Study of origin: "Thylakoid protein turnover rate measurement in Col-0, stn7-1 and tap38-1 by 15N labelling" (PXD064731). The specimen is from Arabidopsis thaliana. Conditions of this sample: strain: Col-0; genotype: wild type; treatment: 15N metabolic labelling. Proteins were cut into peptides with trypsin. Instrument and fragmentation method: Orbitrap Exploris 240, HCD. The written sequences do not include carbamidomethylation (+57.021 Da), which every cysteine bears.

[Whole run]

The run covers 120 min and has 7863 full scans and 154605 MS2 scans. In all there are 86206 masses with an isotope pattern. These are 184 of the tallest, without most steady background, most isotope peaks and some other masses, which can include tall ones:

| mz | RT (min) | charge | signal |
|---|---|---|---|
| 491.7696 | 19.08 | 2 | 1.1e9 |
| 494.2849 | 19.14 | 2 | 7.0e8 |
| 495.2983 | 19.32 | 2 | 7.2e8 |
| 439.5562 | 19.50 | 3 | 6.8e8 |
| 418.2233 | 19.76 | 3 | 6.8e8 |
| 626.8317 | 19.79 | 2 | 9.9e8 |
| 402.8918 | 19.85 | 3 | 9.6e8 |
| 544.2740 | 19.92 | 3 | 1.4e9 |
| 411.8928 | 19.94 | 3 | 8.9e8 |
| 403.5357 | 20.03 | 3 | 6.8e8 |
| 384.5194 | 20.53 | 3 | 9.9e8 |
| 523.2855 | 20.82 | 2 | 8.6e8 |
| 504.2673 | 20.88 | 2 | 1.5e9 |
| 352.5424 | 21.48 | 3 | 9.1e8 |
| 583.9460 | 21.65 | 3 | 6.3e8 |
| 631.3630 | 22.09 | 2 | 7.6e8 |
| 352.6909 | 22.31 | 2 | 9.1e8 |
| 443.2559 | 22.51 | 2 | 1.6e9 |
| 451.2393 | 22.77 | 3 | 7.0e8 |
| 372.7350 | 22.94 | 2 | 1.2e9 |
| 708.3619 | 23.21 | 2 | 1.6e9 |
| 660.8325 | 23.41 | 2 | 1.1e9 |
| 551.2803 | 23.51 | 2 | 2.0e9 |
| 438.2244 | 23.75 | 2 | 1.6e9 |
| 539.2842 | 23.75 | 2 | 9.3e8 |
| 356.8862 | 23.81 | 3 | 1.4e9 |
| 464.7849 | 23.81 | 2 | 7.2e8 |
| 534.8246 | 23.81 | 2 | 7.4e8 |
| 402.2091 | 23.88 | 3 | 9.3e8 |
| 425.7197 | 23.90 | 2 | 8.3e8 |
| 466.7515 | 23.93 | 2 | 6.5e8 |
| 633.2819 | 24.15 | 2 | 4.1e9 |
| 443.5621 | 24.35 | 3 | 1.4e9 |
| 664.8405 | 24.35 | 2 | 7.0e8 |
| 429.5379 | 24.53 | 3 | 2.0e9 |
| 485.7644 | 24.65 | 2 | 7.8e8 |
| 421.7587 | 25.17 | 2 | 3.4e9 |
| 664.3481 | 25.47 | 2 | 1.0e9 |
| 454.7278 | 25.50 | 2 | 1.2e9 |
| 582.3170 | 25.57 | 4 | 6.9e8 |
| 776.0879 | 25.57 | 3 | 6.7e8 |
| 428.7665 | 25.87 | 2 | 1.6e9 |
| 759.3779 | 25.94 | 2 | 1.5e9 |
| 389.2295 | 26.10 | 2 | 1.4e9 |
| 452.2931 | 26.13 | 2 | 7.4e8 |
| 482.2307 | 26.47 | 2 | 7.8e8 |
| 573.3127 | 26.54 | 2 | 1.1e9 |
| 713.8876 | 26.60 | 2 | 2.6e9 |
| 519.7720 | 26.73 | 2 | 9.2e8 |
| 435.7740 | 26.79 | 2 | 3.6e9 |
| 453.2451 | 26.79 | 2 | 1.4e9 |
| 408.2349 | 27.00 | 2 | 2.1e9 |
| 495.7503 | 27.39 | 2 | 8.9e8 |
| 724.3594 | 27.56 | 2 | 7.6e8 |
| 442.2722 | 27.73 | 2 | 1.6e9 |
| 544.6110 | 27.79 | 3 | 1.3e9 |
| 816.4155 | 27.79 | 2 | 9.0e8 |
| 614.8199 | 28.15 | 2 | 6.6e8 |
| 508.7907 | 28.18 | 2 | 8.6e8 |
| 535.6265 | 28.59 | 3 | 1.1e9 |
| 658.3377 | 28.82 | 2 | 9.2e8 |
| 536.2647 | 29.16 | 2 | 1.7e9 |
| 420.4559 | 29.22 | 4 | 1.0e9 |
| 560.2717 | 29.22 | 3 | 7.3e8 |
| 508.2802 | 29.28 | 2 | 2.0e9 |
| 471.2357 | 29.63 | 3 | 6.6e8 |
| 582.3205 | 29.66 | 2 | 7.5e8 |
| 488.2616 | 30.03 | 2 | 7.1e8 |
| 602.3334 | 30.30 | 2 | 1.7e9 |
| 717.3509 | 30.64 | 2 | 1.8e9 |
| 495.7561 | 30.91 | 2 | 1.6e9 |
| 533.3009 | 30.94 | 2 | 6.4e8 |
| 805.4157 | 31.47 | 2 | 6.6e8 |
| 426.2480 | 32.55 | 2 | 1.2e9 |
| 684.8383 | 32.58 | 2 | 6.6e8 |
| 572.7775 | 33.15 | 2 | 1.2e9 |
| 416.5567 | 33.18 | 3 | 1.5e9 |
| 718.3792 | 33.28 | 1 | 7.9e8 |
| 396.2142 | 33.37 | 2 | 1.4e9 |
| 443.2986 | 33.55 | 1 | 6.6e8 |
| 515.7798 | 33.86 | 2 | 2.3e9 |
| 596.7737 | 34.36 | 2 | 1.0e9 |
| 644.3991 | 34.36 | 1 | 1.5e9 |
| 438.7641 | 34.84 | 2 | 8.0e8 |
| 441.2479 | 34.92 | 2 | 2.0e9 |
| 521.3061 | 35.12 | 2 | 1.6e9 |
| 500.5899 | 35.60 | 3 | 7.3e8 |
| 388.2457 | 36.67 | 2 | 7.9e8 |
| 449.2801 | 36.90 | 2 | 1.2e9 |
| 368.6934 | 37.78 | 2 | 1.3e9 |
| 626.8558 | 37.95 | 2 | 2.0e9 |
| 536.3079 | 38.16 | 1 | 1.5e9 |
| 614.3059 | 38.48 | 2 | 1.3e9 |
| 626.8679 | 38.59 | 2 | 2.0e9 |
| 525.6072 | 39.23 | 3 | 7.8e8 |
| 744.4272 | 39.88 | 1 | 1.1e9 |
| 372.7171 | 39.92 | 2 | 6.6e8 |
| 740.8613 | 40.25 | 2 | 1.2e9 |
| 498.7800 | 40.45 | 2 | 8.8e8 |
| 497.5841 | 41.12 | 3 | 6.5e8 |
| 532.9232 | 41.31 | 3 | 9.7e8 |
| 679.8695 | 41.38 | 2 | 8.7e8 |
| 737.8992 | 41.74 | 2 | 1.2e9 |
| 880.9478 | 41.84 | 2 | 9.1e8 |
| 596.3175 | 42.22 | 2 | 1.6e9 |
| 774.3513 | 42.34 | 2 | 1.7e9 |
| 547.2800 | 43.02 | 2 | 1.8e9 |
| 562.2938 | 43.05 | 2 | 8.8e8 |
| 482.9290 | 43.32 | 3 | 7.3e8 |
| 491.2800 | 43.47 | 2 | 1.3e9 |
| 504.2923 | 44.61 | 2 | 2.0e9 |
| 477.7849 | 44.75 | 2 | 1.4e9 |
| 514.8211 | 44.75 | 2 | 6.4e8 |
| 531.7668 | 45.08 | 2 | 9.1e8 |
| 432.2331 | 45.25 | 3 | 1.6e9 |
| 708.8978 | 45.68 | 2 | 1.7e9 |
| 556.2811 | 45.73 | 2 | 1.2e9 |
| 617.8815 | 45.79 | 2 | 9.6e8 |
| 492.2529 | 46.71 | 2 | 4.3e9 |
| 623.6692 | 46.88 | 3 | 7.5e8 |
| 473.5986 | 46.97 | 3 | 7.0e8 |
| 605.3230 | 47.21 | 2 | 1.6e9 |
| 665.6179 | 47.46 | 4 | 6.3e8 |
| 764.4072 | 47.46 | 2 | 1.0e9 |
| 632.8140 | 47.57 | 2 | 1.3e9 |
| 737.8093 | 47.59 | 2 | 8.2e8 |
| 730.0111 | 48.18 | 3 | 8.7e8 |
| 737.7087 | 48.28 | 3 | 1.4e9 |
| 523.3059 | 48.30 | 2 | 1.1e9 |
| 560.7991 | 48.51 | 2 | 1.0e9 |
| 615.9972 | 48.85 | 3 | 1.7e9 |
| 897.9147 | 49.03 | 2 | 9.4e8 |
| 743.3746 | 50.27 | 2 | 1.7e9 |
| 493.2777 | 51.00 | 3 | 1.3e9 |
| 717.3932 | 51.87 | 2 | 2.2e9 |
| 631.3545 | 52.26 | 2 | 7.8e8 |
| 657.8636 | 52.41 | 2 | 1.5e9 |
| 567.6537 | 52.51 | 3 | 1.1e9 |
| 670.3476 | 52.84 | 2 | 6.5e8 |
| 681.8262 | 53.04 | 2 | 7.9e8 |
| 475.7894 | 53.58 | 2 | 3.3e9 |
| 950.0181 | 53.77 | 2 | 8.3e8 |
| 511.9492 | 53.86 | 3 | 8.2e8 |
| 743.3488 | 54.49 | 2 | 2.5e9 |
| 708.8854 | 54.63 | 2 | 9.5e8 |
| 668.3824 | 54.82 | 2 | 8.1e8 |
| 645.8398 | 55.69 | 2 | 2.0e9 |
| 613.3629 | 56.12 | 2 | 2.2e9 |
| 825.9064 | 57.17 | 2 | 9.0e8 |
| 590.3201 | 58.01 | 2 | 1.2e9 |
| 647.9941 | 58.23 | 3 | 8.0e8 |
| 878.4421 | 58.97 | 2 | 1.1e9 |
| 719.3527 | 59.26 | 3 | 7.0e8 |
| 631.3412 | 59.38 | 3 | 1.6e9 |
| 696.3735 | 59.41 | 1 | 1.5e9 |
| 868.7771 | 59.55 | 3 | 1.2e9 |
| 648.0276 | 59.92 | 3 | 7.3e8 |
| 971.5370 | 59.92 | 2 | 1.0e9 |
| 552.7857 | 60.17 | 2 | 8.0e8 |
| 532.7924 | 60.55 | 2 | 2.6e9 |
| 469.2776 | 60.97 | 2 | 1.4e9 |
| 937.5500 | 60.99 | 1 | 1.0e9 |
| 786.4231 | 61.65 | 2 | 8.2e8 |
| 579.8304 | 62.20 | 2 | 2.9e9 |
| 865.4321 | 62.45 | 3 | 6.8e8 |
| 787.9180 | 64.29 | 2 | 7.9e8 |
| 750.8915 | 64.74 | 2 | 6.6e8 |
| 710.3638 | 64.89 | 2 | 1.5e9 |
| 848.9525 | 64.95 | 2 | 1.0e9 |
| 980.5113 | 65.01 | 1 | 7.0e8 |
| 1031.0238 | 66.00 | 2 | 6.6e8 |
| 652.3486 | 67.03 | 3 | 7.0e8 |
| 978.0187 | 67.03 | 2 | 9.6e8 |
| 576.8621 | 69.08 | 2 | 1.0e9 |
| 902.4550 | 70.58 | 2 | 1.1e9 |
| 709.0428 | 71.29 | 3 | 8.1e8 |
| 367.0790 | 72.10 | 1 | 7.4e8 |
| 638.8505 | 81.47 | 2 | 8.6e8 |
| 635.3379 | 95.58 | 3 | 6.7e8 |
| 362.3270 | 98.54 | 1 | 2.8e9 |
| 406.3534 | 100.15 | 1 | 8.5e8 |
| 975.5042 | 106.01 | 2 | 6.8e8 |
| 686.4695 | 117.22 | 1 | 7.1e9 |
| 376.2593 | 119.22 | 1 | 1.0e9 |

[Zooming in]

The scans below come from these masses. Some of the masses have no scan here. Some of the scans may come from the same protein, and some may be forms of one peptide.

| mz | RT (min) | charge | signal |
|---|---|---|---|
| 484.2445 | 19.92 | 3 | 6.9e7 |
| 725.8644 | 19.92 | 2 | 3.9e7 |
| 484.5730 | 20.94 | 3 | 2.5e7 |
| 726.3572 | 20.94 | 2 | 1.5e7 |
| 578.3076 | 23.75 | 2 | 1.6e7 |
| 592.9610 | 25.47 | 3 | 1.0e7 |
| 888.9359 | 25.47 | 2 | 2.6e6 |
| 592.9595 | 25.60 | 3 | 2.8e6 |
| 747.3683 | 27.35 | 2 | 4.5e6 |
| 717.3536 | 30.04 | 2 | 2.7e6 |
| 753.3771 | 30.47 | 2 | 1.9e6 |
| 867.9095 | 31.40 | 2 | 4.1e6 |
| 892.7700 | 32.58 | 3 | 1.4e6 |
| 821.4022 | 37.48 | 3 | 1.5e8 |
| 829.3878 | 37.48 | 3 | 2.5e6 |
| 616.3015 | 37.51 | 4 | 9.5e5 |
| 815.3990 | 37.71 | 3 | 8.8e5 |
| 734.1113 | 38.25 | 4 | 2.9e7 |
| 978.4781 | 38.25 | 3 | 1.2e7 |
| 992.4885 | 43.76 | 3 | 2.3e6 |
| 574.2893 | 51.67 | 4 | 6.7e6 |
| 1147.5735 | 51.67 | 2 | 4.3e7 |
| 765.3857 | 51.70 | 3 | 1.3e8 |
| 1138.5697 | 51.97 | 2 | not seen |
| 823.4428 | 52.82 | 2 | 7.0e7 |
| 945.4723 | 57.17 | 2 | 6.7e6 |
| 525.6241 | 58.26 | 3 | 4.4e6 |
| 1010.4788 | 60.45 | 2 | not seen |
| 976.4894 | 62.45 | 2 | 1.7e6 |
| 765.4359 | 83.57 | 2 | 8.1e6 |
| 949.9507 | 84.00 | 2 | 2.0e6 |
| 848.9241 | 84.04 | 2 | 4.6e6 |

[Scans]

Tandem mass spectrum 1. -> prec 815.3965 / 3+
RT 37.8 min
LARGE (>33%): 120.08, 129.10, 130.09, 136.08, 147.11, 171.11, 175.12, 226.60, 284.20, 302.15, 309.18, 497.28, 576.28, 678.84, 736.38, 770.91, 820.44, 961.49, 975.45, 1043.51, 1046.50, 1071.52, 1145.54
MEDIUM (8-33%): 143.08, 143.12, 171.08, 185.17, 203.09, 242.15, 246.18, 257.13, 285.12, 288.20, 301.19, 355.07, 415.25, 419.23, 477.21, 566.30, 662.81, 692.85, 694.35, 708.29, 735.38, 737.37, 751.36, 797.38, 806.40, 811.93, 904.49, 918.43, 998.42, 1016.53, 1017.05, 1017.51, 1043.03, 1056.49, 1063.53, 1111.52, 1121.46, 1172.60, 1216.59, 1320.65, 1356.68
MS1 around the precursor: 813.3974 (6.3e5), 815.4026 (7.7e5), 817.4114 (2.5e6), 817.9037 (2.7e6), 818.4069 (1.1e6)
Annotated peaks: y1 147.11 | y2 246.18 | y5 2+ 309.18 | y13 1356.68 | y13 2+ 678.84 | y14 2+ 735.38 | y15 2+ 770.91 | y16 2+ 820.44 | y19 2+ 961.49 | y20 2+ 1043.03 | y21 2+ 1071.52 | y1-H2O 129.10 | y1-NH3 130.09 | y16-NH3 2+ 811.93 | b4-H2O 285.12 | internal AVA 242.15 | internal VAL 284.20 | imm. Y 136.08
Peptide call: GGSTGYD[-18.0106]NAVALPAGGRGDEEELVK [0.85]
From: Oxygen-evolving enhancer protein 1-1, chloroplastic (PSBO1, P23321)

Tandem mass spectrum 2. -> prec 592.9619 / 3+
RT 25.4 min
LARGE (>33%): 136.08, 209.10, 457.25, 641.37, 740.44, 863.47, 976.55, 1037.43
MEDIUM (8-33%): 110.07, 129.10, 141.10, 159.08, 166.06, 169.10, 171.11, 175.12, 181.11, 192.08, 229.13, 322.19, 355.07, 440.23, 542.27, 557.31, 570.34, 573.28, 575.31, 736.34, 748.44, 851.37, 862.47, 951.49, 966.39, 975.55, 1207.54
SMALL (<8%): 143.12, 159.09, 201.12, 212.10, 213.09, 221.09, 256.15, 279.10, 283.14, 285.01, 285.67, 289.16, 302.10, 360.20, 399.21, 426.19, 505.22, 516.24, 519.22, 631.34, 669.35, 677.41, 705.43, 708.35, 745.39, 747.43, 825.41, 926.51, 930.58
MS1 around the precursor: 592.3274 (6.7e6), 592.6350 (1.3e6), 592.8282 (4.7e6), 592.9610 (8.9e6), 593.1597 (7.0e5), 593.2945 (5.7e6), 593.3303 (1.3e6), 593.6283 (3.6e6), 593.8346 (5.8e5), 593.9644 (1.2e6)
Annotated peaks: y1 175.12 | y3 289.16 | y4 360.20 | y5 457.25 | y5 2+ 229.13 | y6 570.34 | y6 2+ 285.67 | y7 641.37 | y8 740.44 | y10 926.51 | b7 573.28 | b8 736.34 | b9 851.37 | b9 2+ 426.19 | b10 966.39 | b11 1037.43 | b11 2+ 519.22 | b13 1207.54 | y5-NH3 440.23 | a8 708.35 | internal PA-CO 141.10 | internal AV-CO 143.12 | internal TG 159.08 | internal PA 169.10 | internal AV 171.11 | internal YD 279.10 | internal PAGG 283.14 | internal DN[+0.9840]A 302.10 | imm. Y 136.08
Peptide call: GRGGSTGYDN[+0.9840]AVALPAGGR [0.99]
From: Oxygen-evolving enhancer protein 1-1, chloroplastic (PSBO1, P23321) (or a close relative)

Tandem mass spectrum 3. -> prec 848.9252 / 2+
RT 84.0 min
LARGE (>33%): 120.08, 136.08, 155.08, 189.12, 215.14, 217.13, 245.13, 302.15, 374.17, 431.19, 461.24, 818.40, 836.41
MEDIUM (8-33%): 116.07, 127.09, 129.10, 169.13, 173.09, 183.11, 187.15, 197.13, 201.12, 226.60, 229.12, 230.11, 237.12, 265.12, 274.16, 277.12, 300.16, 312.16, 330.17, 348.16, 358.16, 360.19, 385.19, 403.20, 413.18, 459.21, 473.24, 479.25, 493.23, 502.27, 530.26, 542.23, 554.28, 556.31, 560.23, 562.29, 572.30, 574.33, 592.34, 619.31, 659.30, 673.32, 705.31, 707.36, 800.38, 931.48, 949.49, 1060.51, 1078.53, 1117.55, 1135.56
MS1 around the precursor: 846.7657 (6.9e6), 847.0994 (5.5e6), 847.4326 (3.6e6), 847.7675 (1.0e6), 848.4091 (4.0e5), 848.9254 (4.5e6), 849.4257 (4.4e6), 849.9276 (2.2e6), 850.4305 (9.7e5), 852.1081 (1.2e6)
Annotated peaks: y2 189.12 | y5 562.29 | y6 619.31 | b2 215.14 | b4 479.25 | b5 592.34 | b6 707.36 | b7 836.41 | b8 949.49 | b9 1078.53 | b10 1135.56 | y3-H2O 300.16 | b2-H2O 197.13 | b3-H2O 360.19 | b4-H2O 461.24 | b5-H2O 574.33 | b7-H2O 818.40 | b8-H2O 931.48 | b9-H2O 1060.51 | b10-H2O 1117.55 | a2 187.15 | internal GP-CO 127.09 | internal GP 155.08 | internal LD-CO 201.12 | internal PF-CO 217.13 | internal LD 229.12 | internal TY-CO 237.12 | internal PF 245.13 | internal TY 265.12 | internal FE 277.12 | internal GPF 302.15 | internal TLD-H2O 312.16 | internal TLD 330.17 | internal LDE 358.16 | internal PFE 374.17 | internal EGPF 431.19 | internal TLDE 459.21 | internal PFEV 473.24 | imm. F 120.08 | imm. Y 136.08
Peptide call: LTYTLDEIEGPFEVA [0.99]
From: Oxygen-evolving enhancer protein 1-1, chloroplastic (PSBO1, P23321)

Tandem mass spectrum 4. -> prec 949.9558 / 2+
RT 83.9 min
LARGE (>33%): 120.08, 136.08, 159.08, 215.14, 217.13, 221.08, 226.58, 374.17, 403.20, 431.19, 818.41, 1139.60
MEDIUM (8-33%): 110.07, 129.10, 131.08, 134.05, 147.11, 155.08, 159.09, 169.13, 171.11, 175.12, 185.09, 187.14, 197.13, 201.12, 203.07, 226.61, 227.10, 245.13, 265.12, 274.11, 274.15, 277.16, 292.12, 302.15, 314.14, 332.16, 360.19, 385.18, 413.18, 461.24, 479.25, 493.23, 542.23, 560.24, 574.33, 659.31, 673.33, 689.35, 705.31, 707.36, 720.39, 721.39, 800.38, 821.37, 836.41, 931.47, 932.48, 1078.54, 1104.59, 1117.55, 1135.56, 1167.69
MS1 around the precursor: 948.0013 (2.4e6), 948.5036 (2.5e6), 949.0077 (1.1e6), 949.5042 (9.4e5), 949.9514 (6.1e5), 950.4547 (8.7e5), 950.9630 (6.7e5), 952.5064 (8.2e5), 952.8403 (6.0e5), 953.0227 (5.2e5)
Compared with scan 3, the neutral mass is about 202.06 Da heavier. The two peak together, so the shorter may have broken off the longer in the ion source. Recurring here: that scan's b2, b6, b7, b9 and b10. Shifted by that mass: that scan's y6 to 821.37 (y8 here).
Annotated peaks: y1 134.05 | y2 221.08 | y3 292.12 | y8 821.37 | b2 215.14 | b6 707.36 | b7 836.41 | b9 1078.54 | b10 1135.56 | y2-H2O 203.07 | y3-H2O 274.11 | b2-H2O 197.13 | b3-H2O 360.19 | b4-H2O 461.24 | b5-H2O 574.33 | b6-H2O 689.35 | b7-H2O 818.41 | b10-H2O 1117.55 | a2 187.14 | internal AS-CO 131.08 | internal GP 155.08 | internal AS 159.08 | internal VA 171.11 | internal PF-CO 217.13 | internal PF 245.13 | internal TY 265.12 | internal GPF 302.15 | internal PFE 374.17 | internal EGPF 431.19 | internal YTLD 493.23 | imm. F 120.08 | imm. Y 136.08
Peptide call: LTYTLDEIEGPFEVASD [0.99]
From: Oxygen-evolving enhancer protein 1-1, chloroplastic (PSBO1, P23321)

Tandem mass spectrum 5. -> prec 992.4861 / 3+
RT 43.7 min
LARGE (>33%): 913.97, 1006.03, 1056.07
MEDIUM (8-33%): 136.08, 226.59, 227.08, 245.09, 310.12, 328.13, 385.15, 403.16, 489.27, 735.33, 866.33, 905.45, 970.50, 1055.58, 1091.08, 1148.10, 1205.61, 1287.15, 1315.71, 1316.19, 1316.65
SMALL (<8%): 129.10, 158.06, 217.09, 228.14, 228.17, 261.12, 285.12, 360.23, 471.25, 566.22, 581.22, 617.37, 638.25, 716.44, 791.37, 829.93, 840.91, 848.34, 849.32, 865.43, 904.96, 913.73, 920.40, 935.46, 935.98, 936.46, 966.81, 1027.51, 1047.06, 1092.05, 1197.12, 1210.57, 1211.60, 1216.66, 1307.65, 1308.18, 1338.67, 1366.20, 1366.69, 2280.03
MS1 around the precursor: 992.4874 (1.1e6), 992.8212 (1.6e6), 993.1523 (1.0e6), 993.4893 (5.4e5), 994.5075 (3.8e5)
Annotated peaks: y3 360.23 | y4 489.27 | y5 617.37 | y6 716.44 | y10 1216.66 | y15 2+ 829.93 | y16 2+ 865.43 | y17 2+ 913.97 | y18 2+ 970.50 | y19 2+ 1006.03 | y20 2+ 1055.58 | y21 2+ 1091.08 | y22 2+ 1148.10 | y23 2+ 1205.61 | y24 2+ 1287.15 | y26 2+ 1366.20 | b2 158.06 | b3 245.09 | b5 403.16 | b6 566.22 | b9 866.33 | y1-H2O 129.10 | y2-H2O 228.17 | y4-H2O 471.25 | y17-H2O 2+ 904.96 | y17-NH3 2+ 905.45 | y20-NH3 2+ 1047.06 | y23-NH3 2+ 1197.12 | b3-H2O 227.08 | b4-H2O 328.13 | b5-H2O 385.15 | a3 217.09 | imm. Y 136.08 | y26 2+ M+1 1366.69
Peptide call: [+43.0058]-GGSTGYDNAVALPAGGRGDEEELVKENVK [0.90]
From: Oxygen-evolving enhancer protein 1-1, chloroplastic (PSBO1, P23321)

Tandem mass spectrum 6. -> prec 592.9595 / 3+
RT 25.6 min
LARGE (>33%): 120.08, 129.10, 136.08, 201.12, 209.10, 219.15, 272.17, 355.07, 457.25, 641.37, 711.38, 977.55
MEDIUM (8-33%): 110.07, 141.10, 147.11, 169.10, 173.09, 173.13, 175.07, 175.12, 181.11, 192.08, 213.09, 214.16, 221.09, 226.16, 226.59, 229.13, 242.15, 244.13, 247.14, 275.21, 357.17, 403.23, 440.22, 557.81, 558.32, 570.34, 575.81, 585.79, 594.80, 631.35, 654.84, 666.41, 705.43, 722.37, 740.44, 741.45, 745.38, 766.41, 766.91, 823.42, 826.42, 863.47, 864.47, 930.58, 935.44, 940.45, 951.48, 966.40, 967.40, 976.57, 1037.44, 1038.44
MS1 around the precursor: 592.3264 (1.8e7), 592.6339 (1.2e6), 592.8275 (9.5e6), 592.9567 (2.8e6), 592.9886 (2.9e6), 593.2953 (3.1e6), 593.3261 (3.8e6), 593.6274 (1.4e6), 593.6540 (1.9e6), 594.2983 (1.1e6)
Annotated peaks: y1 175.12 | y5 457.25 | y6 570.34 | y7 641.37 | y8 740.44 | b10 966.40 | b11 1037.44 | internal AVA 242.15 | imm. Y 136.08 | b10 M+1 967.40
Peptide call: GRGGSTGYDN[+0.9840]AVALPAGGR [0.35]
From: Oxygen-evolving enhancer protein 1-1, chloroplastic (PSBO1, P23321) (or a close relative), if the peptide is right

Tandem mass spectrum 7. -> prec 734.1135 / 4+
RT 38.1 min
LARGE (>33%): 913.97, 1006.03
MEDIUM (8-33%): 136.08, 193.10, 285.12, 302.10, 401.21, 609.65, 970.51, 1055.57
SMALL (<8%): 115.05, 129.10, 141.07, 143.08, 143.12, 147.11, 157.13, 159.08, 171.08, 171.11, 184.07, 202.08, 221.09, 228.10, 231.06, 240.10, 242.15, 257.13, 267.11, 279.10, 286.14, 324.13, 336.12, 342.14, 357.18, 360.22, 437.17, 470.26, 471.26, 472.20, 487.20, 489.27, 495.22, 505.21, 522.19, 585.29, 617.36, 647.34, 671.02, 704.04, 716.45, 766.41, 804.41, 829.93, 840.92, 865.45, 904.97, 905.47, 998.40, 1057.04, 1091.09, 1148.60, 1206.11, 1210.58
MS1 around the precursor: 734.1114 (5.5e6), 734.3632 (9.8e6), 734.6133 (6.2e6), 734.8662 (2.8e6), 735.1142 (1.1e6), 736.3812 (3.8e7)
Relative to scan 5, this peptide measures about 42.01 Da lighter. The peaks in common include scan 5's y5, y15 2+, y16 2+, y17 2+, y18 2+, y19 2+, y20 2+ and y21 2+.
Annotated peaks: y1 147.11 | y3 360.22 | y4 489.27 | y5 617.36 | y15 2+ 829.93 | y16 2+ 865.45 | y17 2+ 913.97 | y17 3+ 609.65 | y18 2+ 970.51 | y18 3+ 647.34 | y19 2+ 1006.03 | y19 3+ 671.02 | y20 2+ 1055.57 | y20 3+ 704.04 | y21 2+ 1091.09 | y22 2+ 1148.60 | y23 2+ 1206.11 | y23 3+ 804.41 | b2 115.05 | b3 202.08 | y1-H2O 129.10 | y4-H2O 471.26 | y17-H2O 2+ 904.97 | b3-H2O 184.07 | b4-H2O 285.12 | b5-H2O 342.14 | b6-H2O 505.21 | internal TG-H2O 141.07 | internal AV-CO 143.12 | internal TG 159.08 | internal AV 171.11 | internal GY-CO 193.10 | internal GY 221.09 | internal DN[+0.9840] 231.06 | internal AVA 242.15 | internal YD 279.10 | internal N[+0.9840]AV 286.14 | internal DN[+0.9840]A 302.10 | internal GYD 336.12 | internal N[+0.9840]AVA 357.18 | internal TGYD 437.17 | imm. Y 136.08 | y17-H2O 2+ M+1 905.47
Peptide call: GGSTGYDN[+0.9840]AVALPAGGRGDEEELVKENVK [0.90]; GGSTGYDNAVALPAGGRGDEEELVKENVK selected as M+1 [0.10]
From: Oxygen-evolving enhancer protein 1-1, chloroplastic (PSBO1, P23321)

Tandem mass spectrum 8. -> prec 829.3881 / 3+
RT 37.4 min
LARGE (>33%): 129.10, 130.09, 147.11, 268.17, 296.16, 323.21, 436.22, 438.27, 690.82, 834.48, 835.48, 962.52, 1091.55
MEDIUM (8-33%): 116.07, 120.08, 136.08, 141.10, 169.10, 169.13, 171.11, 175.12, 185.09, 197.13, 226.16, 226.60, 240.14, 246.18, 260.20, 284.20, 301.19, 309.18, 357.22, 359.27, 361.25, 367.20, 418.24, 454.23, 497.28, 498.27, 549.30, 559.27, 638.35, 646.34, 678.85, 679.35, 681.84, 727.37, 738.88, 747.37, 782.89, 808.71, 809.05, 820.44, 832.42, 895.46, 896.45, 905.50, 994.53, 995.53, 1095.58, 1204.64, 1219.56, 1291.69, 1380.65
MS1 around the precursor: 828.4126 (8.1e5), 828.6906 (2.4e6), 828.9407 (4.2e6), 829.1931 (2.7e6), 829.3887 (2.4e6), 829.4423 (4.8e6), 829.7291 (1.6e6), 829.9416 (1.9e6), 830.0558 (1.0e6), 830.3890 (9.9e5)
Annotated peaks: y1 147.11 | y2 246.18 | y3 359.27 | y5 2+ 309.18 | y13 1380.65 | y13 2+ 690.82 | y14 2+ 747.37 | y15 2+ 782.89 | y16 2+ 832.42 | y1-H2O 129.10 | y1-NH3 130.09 | internal VAL 284.20 | imm. Y 136.08
Peptide call: GGSTGYDNAVALPAGGRGDEEELVK with an aluminium ion in place of three protons (+23.958 Da) (unlocalised) [0.40]
From: Oxygen-evolving enhancer protein 1-1, chloroplastic (PSBO1, P23321), if the peptide is right

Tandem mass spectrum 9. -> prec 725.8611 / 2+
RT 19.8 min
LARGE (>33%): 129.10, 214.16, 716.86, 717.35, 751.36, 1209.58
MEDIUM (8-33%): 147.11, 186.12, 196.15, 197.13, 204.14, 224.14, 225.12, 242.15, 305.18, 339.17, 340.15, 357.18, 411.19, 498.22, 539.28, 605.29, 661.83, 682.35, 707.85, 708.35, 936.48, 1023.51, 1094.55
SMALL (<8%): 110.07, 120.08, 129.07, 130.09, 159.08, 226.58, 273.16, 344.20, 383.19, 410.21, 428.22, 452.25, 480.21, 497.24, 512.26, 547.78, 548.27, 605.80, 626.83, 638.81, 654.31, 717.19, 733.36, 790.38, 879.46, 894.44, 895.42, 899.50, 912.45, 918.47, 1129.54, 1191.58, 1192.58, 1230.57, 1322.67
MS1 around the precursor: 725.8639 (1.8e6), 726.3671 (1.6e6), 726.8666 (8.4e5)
Annotated peaks: y1 147.11 | y2 204.14 | y3 305.18 | y4 452.25 | y5 539.28 | y6 654.31 | y7 751.36 | y8 879.46 | y9 936.48 | y10 1023.51 | y10 2+ 512.26 | y11 1094.55 | y11 2+ 547.78 | y12 1209.58 | y12 2+ 605.29 | y13 1322.67 | y13 2+ 661.83 | b2 242.15 | b3 357.18 | b4 428.22 | b9 912.45 | y1-H2O 129.10 | y1-NH3 130.09 | y2-H2O 186.12 | y7-H2O 733.36 | y9-H2O 918.47 | y12-H2O 1191.58 | b2-H2O 224.14 | b2-NH3 225.12 | b3-H2O 339.17 | b3-NH3 340.15 | b4-H2O 410.21 | b4-NH3 411.19 | b5-H2O 497.24 | b5-NH3 498.22 | b7-H2O 682.35 | b9-H2O 894.44 | b9-NH3 895.42 | b12-NH3 1230.57 | a2 214.16 | parent-H2O 2+ 716.86 | parent-NH3 2+ 717.35 | internal AS 159.08 | internal SGK 273.16 | imm. F 120.08 | y12-H2O M+1 1192.58
Peptide call: QLDASGKPDSFTGK [0.99]
From: Oxygen-evolving enhancer protein 1-1, chloroplastic (PSBO1, P23321)

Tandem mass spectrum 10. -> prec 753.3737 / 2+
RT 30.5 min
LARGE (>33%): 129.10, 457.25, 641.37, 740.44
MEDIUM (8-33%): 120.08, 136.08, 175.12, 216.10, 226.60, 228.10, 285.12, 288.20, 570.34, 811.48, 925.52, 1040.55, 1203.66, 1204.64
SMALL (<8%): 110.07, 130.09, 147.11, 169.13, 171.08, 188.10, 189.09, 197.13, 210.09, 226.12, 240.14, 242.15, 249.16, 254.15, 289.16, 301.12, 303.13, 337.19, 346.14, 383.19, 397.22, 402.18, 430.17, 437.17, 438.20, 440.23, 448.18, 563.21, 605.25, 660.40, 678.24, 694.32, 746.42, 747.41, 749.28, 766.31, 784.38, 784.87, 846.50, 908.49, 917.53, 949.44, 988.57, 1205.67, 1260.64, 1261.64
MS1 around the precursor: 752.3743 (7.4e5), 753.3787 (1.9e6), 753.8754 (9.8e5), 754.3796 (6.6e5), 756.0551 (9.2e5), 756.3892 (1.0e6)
Relative to scan 2, this peptide measures about 271.13 Da lighter. Recurring here: that scan's y1, y3, y5, y6, y7 and y8. Moved by the same mass: that scan's b11 to 766.31 (b8 here).
Annotated peaks: y1 175.12 | y3 289.16 | y5 457.25 | y6 570.34 | y7 641.37 | y8 740.44 | y9 811.48 | y10 925.52 | y11 1040.55 | y13 1260.64 | b4 303.13 | b8 766.31 | y5-NH3 440.23 | b3-H2O 228.10 | b4-H2O 285.12 | b5-H2O 448.18 | b6-H2O 563.21 | b7-NH3 678.24 | b8-NH3 749.28 | internal ST-H2O 171.08 | internal ST 189.09 | internal PAG 226.12 | internal AVA 242.15 | internal DNA 301.12 | internal TGYD 437.17 | imm. Y 136.08 | y13 M+1 1261.64
Peptide call: GSTGYDNAVALPAGGR [0.99]
From: Oxygen-evolving enhancer protein 1-1, chloroplastic (PSBO1, P23321) (or a close relative)

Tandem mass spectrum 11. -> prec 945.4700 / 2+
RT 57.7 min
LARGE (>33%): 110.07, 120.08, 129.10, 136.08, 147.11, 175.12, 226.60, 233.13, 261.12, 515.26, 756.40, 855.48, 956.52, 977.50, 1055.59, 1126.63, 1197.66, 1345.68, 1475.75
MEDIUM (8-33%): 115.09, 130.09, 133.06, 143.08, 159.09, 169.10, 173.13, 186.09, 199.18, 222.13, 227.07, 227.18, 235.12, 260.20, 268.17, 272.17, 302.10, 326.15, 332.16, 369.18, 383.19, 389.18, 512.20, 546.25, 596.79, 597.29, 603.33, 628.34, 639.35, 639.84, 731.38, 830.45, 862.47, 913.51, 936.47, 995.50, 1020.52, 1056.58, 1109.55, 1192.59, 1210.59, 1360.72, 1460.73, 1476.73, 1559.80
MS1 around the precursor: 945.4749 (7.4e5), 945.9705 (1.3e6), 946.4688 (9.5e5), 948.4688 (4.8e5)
Annotated peaks: y1 175.12 | y5 515.26 | y6 628.34 | y7 756.40 | y8 855.48 | y9 956.52 | y10 1055.59 | y11 1126.63 | y12 1197.66 | y13 1360.72 | y14 1475.75 | b3 302.10 | b2-H2O 227.07 | b5-H2O 512.20 | parent-H2O 2+ 936.47 | internal LPG 268.17 | imm. Y 136.08
Peptide call: EDGIDYAAVTVQLPGGER [0.99]
From: Oxygen-evolving enhancer protein 1-1, chloroplastic (PSBO1, P23321) (or a close relative)

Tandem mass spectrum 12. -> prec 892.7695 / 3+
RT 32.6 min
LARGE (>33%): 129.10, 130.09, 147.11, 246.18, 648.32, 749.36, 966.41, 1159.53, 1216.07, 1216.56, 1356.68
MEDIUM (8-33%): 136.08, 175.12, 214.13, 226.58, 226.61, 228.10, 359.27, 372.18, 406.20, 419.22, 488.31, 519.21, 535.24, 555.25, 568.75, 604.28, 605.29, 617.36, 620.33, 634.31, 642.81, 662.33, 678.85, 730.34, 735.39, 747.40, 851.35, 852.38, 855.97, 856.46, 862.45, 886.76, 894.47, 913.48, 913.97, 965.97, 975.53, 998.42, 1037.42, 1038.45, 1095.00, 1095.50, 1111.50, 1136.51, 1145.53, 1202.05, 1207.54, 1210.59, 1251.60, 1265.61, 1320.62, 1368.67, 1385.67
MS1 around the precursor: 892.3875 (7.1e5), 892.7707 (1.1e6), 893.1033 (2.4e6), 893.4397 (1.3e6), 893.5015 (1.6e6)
Against scan 2, this peptide measures about 899.42 Da heavier. The peaks in common include scan 2's b9, b10, b11, b11 2+ and b13. Moved by the same mass, divided by the ion's charge: that scan's y5 to 1356.68 (y13 here), y5 2+ to 678.85 (y13 2+ here), y6 2+ to 735.39 (y14 2+ here).
Annotated peaks: y1 147.11 | y2 246.18 | y3 359.27 | y4 488.31 | y5 617.36 | y13 1356.68 | y13 2+ 678.85 | y14 2+ 735.39 | y17 2+ 855.97 | y18 2+ 913.48 | b2 214.13 | b9 851.35 | b10 966.41 | b11 1037.42 | b11 2+ 519.21 | b12 1136.51 | b12 2+ 568.75 | b13 1207.54 | b13 2+ 604.28 | b14 1320.62 | b21 2+ 965.97 | b23 2+ 1095.00 | b24 2+ 1159.53 | b25 2+ 1216.07 | b26 2+ 1265.61 | y1-H2O 129.10 | y1-NH3 130.09 | parent-H2O 3+ 886.76 | internal EEL 372.18 | imm. Y 136.08 | b23 2+ M+1 1095.50 | b25 2+ M+1 1216.56
Peptide call: GRGGSTGYDN[+0.9840]AVALPAGGRGDEEELVK [0.98]
From: Oxygen-evolving enhancer protein 1-1, chloroplastic (PSBO1, P23321)

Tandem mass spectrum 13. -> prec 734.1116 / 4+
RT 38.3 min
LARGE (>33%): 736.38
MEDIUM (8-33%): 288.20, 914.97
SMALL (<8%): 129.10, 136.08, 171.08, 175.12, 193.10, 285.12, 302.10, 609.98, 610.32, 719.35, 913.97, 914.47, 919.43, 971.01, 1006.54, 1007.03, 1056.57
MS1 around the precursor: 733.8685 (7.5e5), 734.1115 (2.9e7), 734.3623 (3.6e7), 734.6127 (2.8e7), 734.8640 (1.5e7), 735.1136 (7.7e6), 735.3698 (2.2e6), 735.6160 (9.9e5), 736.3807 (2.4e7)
Annotated peaks: y17 2+ 914.47 | y17 3+ 609.98 | y18 2+ 971.01 | y19 2+ 1006.54 | y1-H2O 129.10 | b4-H2O 285.12 | imm. Y 136.08 | y17 3+ M+1 610.32 | y17 2+ M+1 914.97 | y19 2+ M+1 1007.03
Peptide call: GGSTGYDNAVALPAGGRGDEEELVKEN[+0.9840]VK [0.25]; GGSTGYDN[+0.9840]AVALPAGGRGDEEELVKENVK [0.10]
From: Oxygen-evolving enhancer protein 1-1, chloroplastic (PSBO1, P23321), if the peptide is right

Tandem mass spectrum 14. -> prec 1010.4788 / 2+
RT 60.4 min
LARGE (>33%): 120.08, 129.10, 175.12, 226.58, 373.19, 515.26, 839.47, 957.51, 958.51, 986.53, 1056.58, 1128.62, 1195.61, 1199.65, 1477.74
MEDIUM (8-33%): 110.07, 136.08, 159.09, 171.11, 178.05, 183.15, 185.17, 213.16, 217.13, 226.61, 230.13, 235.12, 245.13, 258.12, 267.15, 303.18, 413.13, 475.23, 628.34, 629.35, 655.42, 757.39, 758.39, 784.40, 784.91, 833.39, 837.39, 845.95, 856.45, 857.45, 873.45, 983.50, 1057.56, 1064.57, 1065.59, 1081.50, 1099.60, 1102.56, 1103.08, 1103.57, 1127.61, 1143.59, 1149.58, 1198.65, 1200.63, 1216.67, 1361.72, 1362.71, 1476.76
Relative to scan 11, this peptide measures about 130.02 Da heavier. The peaks in common include scan 11's y1, y5 and y6.
Annotated peaks: y1 175.12 | y5 515.26 | y6 628.34 | y7 757.39 | y8 856.45 | y9 957.51 | y10 1056.58 | y11 1127.61 | y12 1198.65 | y13 1361.72 | y14 1476.76 | b4-H2O 413.13 | imm. Y 136.08 | y12 M+1 1199.65 | y13 M+1 1362.71
Peptide call: EEDGIDYAAVTVQ[+0.9840]LPGGER [0.99]
From: Oxygen-evolving enhancer protein 1-1, chloroplastic (PSBO1, P23321) (or a close relative)

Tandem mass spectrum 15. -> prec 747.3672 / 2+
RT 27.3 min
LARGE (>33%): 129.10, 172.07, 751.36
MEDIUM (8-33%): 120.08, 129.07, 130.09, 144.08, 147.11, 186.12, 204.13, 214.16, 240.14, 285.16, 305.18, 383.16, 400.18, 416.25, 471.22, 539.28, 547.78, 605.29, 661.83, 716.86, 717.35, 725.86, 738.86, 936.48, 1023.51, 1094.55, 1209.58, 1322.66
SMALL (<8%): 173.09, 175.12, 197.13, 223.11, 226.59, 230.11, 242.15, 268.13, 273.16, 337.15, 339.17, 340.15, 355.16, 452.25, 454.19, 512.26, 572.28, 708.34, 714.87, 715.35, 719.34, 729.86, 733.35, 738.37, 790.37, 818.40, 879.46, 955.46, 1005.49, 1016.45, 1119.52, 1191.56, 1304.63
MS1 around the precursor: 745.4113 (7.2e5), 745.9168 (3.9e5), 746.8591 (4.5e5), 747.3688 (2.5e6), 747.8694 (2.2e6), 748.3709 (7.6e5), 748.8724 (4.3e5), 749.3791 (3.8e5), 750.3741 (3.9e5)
Compared with scan 9, this peptide measures about 43.01 Da heavier. Recurring here: scan 9's y10, y10 2+, y11, y11 2+, y12, y12 2+, y13 and y13 2+. Moved by the same mass: that scan's b2 to 285.16, b3 to 400.18, b4 to 471.22, b9 to 955.46.
Annotated peaks: y1 147.11 | y2 204.13 | y3 305.18 | y4 452.25 | y5 539.28 | y7 751.36 | y8 879.46 | y9 936.48 | y10 1023.51 | y10 2+ 512.26 | y11 1094.55 | y11 2+ 547.78 | y12 1209.58 | y12 2+ 605.29 | y13 1322.66 | y13 2+ 661.83 | b1 172.07 | b2 285.16 | b3 400.18 | b4 471.22 | b9 955.46 | y1-H2O 129.10 | y1-NH3 130.09 | y2-H2O 186.12 | y7-H2O 733.35 | y10-H2O 1005.49 | y12-H2O 1191.56 | y13-H2O 1304.63 | b2-NH3 268.13 | b3-NH3 383.16 | b4-NH3 454.19 | a1 144.08 | parent-H2O 2+ 738.37 | parent-NH3 2+ 738.86 | internal SGK 273.16 | imm. F 120.08
Peptide call: [+43.0058]-QLDASGKPDSFTGK [0.80]
From: Oxygen-evolving enhancer protein 1-1, chloroplastic (PSBO1, P23321), if the peptide is right

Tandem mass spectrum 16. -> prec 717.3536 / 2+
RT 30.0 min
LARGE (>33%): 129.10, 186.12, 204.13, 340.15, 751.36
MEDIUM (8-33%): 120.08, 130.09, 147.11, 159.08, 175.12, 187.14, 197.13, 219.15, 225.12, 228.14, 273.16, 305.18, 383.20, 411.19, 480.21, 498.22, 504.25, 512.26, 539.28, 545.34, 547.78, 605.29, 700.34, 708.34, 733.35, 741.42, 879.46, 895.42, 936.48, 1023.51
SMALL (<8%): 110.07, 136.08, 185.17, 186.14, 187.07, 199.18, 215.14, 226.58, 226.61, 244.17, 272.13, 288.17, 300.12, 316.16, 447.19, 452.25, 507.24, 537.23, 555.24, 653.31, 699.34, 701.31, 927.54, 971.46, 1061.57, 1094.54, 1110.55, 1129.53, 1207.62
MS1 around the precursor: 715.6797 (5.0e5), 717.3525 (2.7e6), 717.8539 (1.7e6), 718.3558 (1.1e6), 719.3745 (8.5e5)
Relative to scan 9, the neutral mass is about 17.01 Da lighter. The peaks in common include that scan's y7, y8, y9, y10, y10 2+, y11, y11 2+ and y12 2+. Moved by the same mass: that scan's b9 to 895.42.
Annotated peaks: y1 147.11 | y2 204.13 | y3 305.18 | y4 452.25 | y5 539.28 | y7 751.36 | y8 879.46 | y9 936.48 | y10 1023.51 | y10 2+ 512.26 | y11 1094.54 | y11 2+ 547.78 | y12 2+ 605.29 | b2 225.12 | b3 340.15 | b4 411.19 | b5 498.22 | b6 555.24 | b9 895.42 | y1-H2O 129.10 | y1-NH3 130.09 | y2-H2O 186.12 | y7-H2O 733.35 | b5-H2O 480.21 | b6-H2O 537.23 | a2 197.13 | a4 383.20 | parent-H2O 2+ 708.34 | internal AS 159.08 | internal DA 187.07 | internal SGK 273.16 | internal PDS 300.12 | internal PDSF 447.19 | imm. F 120.08
Peptide call: [-17.0265]-QLDASGKPDSFTGK [0.99]
From: Oxygen-evolving enhancer protein 1-1, chloroplastic (PSBO1, P23321)

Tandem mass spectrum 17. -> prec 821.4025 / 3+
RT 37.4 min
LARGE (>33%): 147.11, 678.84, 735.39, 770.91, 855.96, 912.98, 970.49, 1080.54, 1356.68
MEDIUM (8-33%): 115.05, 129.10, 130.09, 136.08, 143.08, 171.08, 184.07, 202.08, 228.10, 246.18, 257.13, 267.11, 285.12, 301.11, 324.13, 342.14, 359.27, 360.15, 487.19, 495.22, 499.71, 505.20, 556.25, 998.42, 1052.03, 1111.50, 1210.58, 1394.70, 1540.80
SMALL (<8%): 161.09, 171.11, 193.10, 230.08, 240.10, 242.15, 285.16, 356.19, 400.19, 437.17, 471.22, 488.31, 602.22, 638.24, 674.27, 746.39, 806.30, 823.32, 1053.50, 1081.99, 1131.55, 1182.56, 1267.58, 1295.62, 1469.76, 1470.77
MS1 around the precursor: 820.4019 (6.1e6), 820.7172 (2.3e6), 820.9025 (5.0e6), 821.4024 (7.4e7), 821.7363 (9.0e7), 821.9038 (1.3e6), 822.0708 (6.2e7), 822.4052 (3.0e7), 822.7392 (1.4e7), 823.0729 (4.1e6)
Against scan 1, the neutral mass is about 18.02 Da heavier. Recurring here: that scan's y1, y2, y13, y13 2+, y14 2+ and y15 2+. Moved by the same mass, divided by the ion's charge: scan 1's y19 2+ to 970.49, y20 2+ to 1052.03, y21 2+ to 1080.54.
Annotated peaks: y1 147.11 | y2 246.18 | y3 359.27 | y4 488.31 | y6 746.39 | y10 1131.55 | y13 1356.68 | y13 2+ 678.84 | y14 1469.76 | y14 2+ 735.39 | y15 1540.80 | y15 2+ 770.91 | y17 2+ 855.96 | y18 2+ 912.98 | y19 2+ 970.49 | y20 2+ 1052.03 | y21 2+ 1080.54 | b2 115.05 | b3 202.08 | b5 360.15 | b7 638.24 | b9 823.32 | y1-H2O 129.10 | y1-NH3 130.09 | b3-H2O 184.07 | b4-H2O 285.12 | b5-H2O 342.14 | b6-H2O 505.20 | b9-NH3 806.30 | internal AV 171.11 | internal DN 230.08 | internal AVA 242.15 | internal NAV 285.16 | internal DNA 301.11 | internal NAVA 356.19 | internal DNAV 400.19 | internal TGYD 437.17 | imm. Y 136.08 | y14 M+1 1470.77
Peptide call: GGSTGYDNAVALPAGGRGDEEELVK [0.99]
From: Oxygen-evolving enhancer protein 1-1, chloroplastic (PSBO1, P23321)

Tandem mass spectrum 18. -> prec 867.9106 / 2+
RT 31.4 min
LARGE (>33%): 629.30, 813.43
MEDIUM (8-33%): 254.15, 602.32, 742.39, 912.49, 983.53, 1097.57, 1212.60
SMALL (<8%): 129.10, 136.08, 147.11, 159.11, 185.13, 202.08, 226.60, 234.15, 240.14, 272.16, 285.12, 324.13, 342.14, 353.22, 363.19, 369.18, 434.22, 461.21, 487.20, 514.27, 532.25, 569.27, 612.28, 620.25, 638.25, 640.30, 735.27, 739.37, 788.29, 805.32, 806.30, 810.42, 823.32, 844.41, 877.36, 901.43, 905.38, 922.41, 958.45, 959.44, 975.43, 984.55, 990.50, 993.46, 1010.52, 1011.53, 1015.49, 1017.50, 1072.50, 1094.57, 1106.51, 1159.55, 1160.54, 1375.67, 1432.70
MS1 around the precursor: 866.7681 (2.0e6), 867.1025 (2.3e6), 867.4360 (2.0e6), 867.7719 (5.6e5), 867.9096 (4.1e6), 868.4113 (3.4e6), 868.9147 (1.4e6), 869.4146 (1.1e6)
Compared with scan 17, this peptide measures about 727.38 Da lighter. Shared peaks include scan 17's b3, b7 and b9. Shifted by that mass: that scan's y13 to 629.30 (y7 here), y14 to 742.39 (y8 here), y15 to 813.43 (y9 here).
Annotated peaks: y5 461.21 | y6 532.25 | y7 629.30 | y8 742.39 | y9 813.43 | y10 912.49 | y11 983.53 | y12 1097.57 | y13 1212.60 | y14 1375.67 | y15 1432.70 | b3 202.08 | b7 638.25 | b9 823.32 | b12 1106.51 | y7-NH3 612.28 | b4-H2O 285.12 | b5-H2O 342.14 | b8-NH3 735.27 | b9-H2O 805.32 | b9-NH3 806.30 | b11-H2O 975.43 | internal AL 185.13 | internal ALPA 353.22 | imm. Y 136.08
Peptide call: GGSTGYDNAVALPAGGRGD [0.99]
From: Oxygen-evolving enhancer protein 1-1, chloroplastic (PSBO1, P23321) (or a close relative)

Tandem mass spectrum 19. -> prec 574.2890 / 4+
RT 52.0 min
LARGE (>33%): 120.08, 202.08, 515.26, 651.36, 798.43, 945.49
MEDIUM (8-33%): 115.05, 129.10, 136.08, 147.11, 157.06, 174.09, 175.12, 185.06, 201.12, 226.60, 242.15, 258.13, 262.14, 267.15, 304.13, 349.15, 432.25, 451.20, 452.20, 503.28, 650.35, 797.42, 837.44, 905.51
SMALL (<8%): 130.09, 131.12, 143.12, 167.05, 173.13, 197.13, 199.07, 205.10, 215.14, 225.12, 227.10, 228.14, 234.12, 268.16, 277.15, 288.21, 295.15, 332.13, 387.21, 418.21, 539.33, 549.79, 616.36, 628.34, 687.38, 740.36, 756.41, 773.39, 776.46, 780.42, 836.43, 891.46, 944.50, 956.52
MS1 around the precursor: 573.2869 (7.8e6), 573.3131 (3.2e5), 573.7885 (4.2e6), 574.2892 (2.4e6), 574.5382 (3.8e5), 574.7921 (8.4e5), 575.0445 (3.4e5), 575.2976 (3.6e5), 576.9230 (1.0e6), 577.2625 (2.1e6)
Relative to scan 11, the neutral mass is about 404.20 Da heavier. Recurring here: scan 11's y1, y5, y6, y7 and y9.
Annotated peaks: y1 175.12 | y4 418.21 | y5 515.26 | y5 2+ 258.13 | y6 628.34 | y7 756.41 | y9 956.52 | b3-H2O 387.21 | internal AAV 242.15 | imm. F 120.08 | imm. Y 136.08
Peptide call: FKEEDGIDYAAVTVQLPGGER [0.90]
From: Oxygen-evolving enhancer protein 1-1, chloroplastic (PSBO1, P23321) (or a close relative)
Further peaks fit a co-eluting peptide: SNFFFAGIDK [z=2] - y1 147.11 | b2 202.08 | y2 262.14 | b3 349.15 | y4 432.25 | y5 503.28 | y6 650.35 | y7 797.42

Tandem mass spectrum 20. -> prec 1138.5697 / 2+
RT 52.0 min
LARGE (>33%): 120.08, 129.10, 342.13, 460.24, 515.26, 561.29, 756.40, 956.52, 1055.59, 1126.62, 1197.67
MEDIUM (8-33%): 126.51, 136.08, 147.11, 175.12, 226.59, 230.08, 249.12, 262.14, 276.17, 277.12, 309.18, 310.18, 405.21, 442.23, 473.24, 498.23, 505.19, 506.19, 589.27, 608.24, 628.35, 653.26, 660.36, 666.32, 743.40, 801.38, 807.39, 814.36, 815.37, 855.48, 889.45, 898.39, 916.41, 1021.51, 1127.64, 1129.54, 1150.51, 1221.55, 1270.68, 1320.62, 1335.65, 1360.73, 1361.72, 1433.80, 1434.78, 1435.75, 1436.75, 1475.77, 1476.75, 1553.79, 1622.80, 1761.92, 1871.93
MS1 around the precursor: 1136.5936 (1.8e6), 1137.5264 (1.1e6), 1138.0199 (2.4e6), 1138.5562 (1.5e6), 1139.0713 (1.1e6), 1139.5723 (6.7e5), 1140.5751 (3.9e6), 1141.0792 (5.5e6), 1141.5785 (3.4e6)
Compared with scan 19, the neutral mass is about 18.00 Da lighter. Recurring here: that scan's y1, y5, y6, y7 and y9.
Annotated peaks: y1 175.12 | y5 515.26 | y6 628.35 | y7 756.40 | y8 855.48 | y9 956.52 | y10 1055.59 | y11 1126.62 | y12 1197.67 | y13 1360.73 | y14 1475.77 | y18 1871.93 | b2 276.17 | b3 405.21 | b7 801.38 | b8 916.41 | b10 1150.51 | b11 1221.55 | b12 1320.62 | y5-NH3 498.23 | b8-H2O 898.39 | imm. F 120.08 | imm. Y 136.08
Peptide call: FKEED[-18.0106]GIDYAAVTVQLPGGER [0.85]
From: Oxygen-evolving enhancer protein 1-1, chloroplastic (PSBO1, P23321) (or a close relative)

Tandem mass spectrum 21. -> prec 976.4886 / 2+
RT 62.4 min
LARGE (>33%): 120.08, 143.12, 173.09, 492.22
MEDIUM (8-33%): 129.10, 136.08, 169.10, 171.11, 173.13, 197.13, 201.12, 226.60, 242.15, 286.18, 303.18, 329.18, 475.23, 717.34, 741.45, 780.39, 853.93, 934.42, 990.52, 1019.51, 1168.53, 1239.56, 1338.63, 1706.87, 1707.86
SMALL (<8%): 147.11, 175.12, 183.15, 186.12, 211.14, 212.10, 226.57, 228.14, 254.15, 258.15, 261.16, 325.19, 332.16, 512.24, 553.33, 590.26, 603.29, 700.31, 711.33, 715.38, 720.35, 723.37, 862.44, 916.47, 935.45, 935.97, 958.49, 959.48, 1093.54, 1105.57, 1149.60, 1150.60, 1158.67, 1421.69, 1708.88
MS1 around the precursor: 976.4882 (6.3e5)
Annotated peaks: y2 173.09 | y3 286.18 | b8 934.42 | b10 1168.53 | b11 1239.56 | b12 1338.63 | b13 2+ 720.35 | b13-H2O 1421.69 | b13-H2O 2+ 711.33 | internal AAV 242.15 | internal TVQ 329.18 | imm. F 120.08 | imm. Y 136.08
Peptide call: FKEEDGIDYAAVTVQLPG [0.90]
From: Oxygen-evolving enhancer protein 1-1, chloroplastic (PSBO1, P23321) (or a close relative)

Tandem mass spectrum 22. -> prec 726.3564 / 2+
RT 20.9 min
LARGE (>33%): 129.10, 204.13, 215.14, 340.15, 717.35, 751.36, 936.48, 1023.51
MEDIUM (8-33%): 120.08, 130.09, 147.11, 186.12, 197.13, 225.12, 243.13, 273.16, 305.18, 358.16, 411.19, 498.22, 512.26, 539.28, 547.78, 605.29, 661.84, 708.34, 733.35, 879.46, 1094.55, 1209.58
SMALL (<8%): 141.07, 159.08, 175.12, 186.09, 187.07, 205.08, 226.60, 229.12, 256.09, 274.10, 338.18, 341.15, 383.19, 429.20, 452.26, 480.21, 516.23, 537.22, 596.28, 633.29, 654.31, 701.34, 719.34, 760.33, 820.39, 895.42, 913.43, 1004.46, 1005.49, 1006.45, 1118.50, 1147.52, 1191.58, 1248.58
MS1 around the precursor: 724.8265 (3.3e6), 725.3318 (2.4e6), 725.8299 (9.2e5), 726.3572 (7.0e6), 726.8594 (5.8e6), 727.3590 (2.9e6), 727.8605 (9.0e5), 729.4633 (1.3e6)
Against scan 9, the neutral mass is about 0.99 Da heavier. The peaks in common include that scan's y9, y10, y10 2+, y11, y11 2+, y12, y12 2+ and y13 2+. Moved by the same mass: scan 9's b2 to 243.13, b3 to 358.16, b9 to 913.43.
Annotated peaks: y1 147.11 | y2 204.13 | y3 305.18 | y5 539.28 | y6 654.31 | y7 751.36 | y8 879.46 | y9 936.48 | y10 1023.51 | y10 2+ 512.26 | y11 1094.55 | y11 2+ 547.78 | y12 1209.58 | y12 2+ 605.29 | y13 2+ 661.84 | b2 243.13 | b3 358.16 | b4 429.20 | b5 516.23 | b7 701.34 | b9 913.43 | b12 1248.58 | y1-H2O 129.10 | y1-NH3 130.09 | y2-H2O 186.12 | y7-H2O 733.35 | b2-H2O 225.12 | b3-H2O 340.15 | b4-H2O 411.19 | b5-H2O 498.22 | b9-H2O 895.42 | a2 215.14 | parent-H2O 2+ 717.35 | internal AS-H2O 141.07 | internal AS 159.08 | internal DA 187.07 | internal LD 229.12 | internal DAS-H2O 256.09 | internal SGK 273.16 | internal DAS 274.10 | imm. F 120.08
Peptide call: Q[+0.9840]LDASGKPDSFTGK [0.99]
From: Oxygen-evolving enhancer protein 1-1, chloroplastic (PSBO1, P23321)

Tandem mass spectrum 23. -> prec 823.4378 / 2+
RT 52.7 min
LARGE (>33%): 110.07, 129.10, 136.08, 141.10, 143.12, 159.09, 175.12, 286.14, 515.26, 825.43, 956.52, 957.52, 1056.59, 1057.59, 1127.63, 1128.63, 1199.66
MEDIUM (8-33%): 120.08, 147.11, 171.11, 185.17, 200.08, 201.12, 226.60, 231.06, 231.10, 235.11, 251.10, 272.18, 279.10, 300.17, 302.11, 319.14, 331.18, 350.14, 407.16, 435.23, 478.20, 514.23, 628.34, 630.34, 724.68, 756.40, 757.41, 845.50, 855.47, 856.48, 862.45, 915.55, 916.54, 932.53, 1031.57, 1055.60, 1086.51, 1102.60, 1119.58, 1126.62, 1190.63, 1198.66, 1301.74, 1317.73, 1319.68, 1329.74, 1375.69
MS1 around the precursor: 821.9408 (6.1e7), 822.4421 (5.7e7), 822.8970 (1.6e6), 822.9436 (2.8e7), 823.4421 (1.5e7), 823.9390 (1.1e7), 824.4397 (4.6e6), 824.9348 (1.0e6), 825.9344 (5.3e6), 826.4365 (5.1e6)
Compared with scan 11, this peptide measures about 244.06 Da lighter. Shared peaks include scan 11's y1, y5, y6, y7, y8, y9, y10 and y11.
Annotated peaks: y1 175.12 | y5 515.26 | y6 628.34 | y7 756.40 | y8 855.47 | y9 956.52 | y10 1055.60 | y11 1126.62 | b2 171.11 | b3 286.14 | a2 143.12 | internal DYA 350.14 | imm. Y 136.08
Peptide call: GIDYAAVTVQLPGGER [0.99]
From: Oxygen-evolving enhancer protein 1-1, chloroplastic (PSBO1, P23321) (or a close relative)

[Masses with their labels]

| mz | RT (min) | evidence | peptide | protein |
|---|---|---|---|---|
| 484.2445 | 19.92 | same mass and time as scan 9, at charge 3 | QLDASGKPDSFTGK | PSBO1 |
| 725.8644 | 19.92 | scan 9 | QLDASGKPDSFTGK | PSBO1 |
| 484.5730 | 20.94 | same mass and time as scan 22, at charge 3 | Q[+0.9840]LDASGKPDSFTGK | PSBO1 |
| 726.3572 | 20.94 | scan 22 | Q[+0.9840]LDASGKPDSFTGK | PSBO1 |
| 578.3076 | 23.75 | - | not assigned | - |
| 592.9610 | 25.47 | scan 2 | GRGGSTGYDN[+0.9840]AVALPAGGR | PSBO1 (or a close relative) |
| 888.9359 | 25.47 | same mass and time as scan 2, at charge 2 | GRGGSTGYDN[+0.9840]AVALPAGGR | PSBO1 (or a close relative) |
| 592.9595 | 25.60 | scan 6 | GRGGSTGYDN[+0.9840]AVALPAGGR (only a guess) | PSBO1 (or a close relative), if the peptide is right |
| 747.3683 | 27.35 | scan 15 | [+43.0058]-QLDASGKPDSFTGK (uncertain) | PSBO1, if the peptide is right |
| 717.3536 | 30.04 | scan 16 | [-17.0265]-QLDASGKPDSFTGK | PSBO1 |
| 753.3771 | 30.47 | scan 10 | GSTGYDNAVALPAGGR | PSBO1 (or a close relative) |
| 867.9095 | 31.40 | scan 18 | GGSTGYDNAVALPAGGRGD | PSBO1 (or a close relative) |
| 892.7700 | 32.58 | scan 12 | GRGGSTGYDN[+0.9840]AVALPAGGRGDEEELVK | PSBO1 |
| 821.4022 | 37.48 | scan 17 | GGSTGYDNAVALPAGGRGDEEELVK | PSBO1 |
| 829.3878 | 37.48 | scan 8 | GGSTGYDNAVALPAGGRGDEEELVK and an aluminium ion in place of three protons (+23.958 Da), position not fixed by the fragments (only a guess) | PSBO1, if the peptide is right |
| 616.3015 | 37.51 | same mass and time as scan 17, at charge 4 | GGSTGYDNAVALPAGGRGDEEELVK | PSBO1 |
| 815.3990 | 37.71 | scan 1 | GGSTGYD[-18.0106]NAVALPAGGRGDEEELVK | PSBO1 |
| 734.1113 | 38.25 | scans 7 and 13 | GGSTGYDN[+0.9840]AVALPAGGRGDEEELVKENVK | PSBO1 |
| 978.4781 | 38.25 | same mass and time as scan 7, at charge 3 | GGSTGYDN[+0.9840]AVALPAGGRGDEEELVKENVK | PSBO1 |
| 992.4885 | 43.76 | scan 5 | [+43.0058]-GGSTGYDNAVALPAGGRGDEEELVKENVK | PSBO1 |
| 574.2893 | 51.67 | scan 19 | FKEEDGIDYAAVTVQLPGGER | PSBO1 (or a close relative) |
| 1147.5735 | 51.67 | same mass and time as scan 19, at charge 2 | FKEEDGIDYAAVTVQLPGGER | PSBO1 (or a close relative) |
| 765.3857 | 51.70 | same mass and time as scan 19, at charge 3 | FKEEDGIDYAAVTVQLPGGER | PSBO1 (or a close relative) |
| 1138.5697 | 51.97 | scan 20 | FKEED[-18.0106]GIDYAAVTVQLPGGER | PSBO1 (or a close relative) |
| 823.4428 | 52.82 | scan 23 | GIDYAAVTVQLPGGER | PSBO1 (or a close relative) |
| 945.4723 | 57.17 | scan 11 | EDGIDYAAVTVQLPGGER | PSBO1 (or a close relative) |
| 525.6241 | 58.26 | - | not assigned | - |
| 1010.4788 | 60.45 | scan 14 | EEDGIDYAAVTVQ[+0.9840]LPGGER | PSBO1 (or a close relative) |
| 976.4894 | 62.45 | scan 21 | FKEEDGIDYAAVTVQLPG | PSBO1 (or a close relative) |
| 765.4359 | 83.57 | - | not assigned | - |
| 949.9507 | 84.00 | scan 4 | LTYTLDEIEGPFEVASD | PSBO1 |
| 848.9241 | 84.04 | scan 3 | LTYTLDEIEGPFEVA | PSBO1 |

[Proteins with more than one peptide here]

- Scans 1, 2, 3, 4, 5, 7, 9, 10, 11, 12, 14, 16, 17, 18, 19, 20, 21, 22 and 23: 14 peptides of Oxygen-evolving enhancer protein 1-1, chloroplastic (PSBO1, P23321). These scans cover residues 167-183, 188-208, 217-230 and 246-276 of its 332 residues. 8 of the peptides could also come from a close relative. Scans 6, 8, 13 and 15 may belong here too.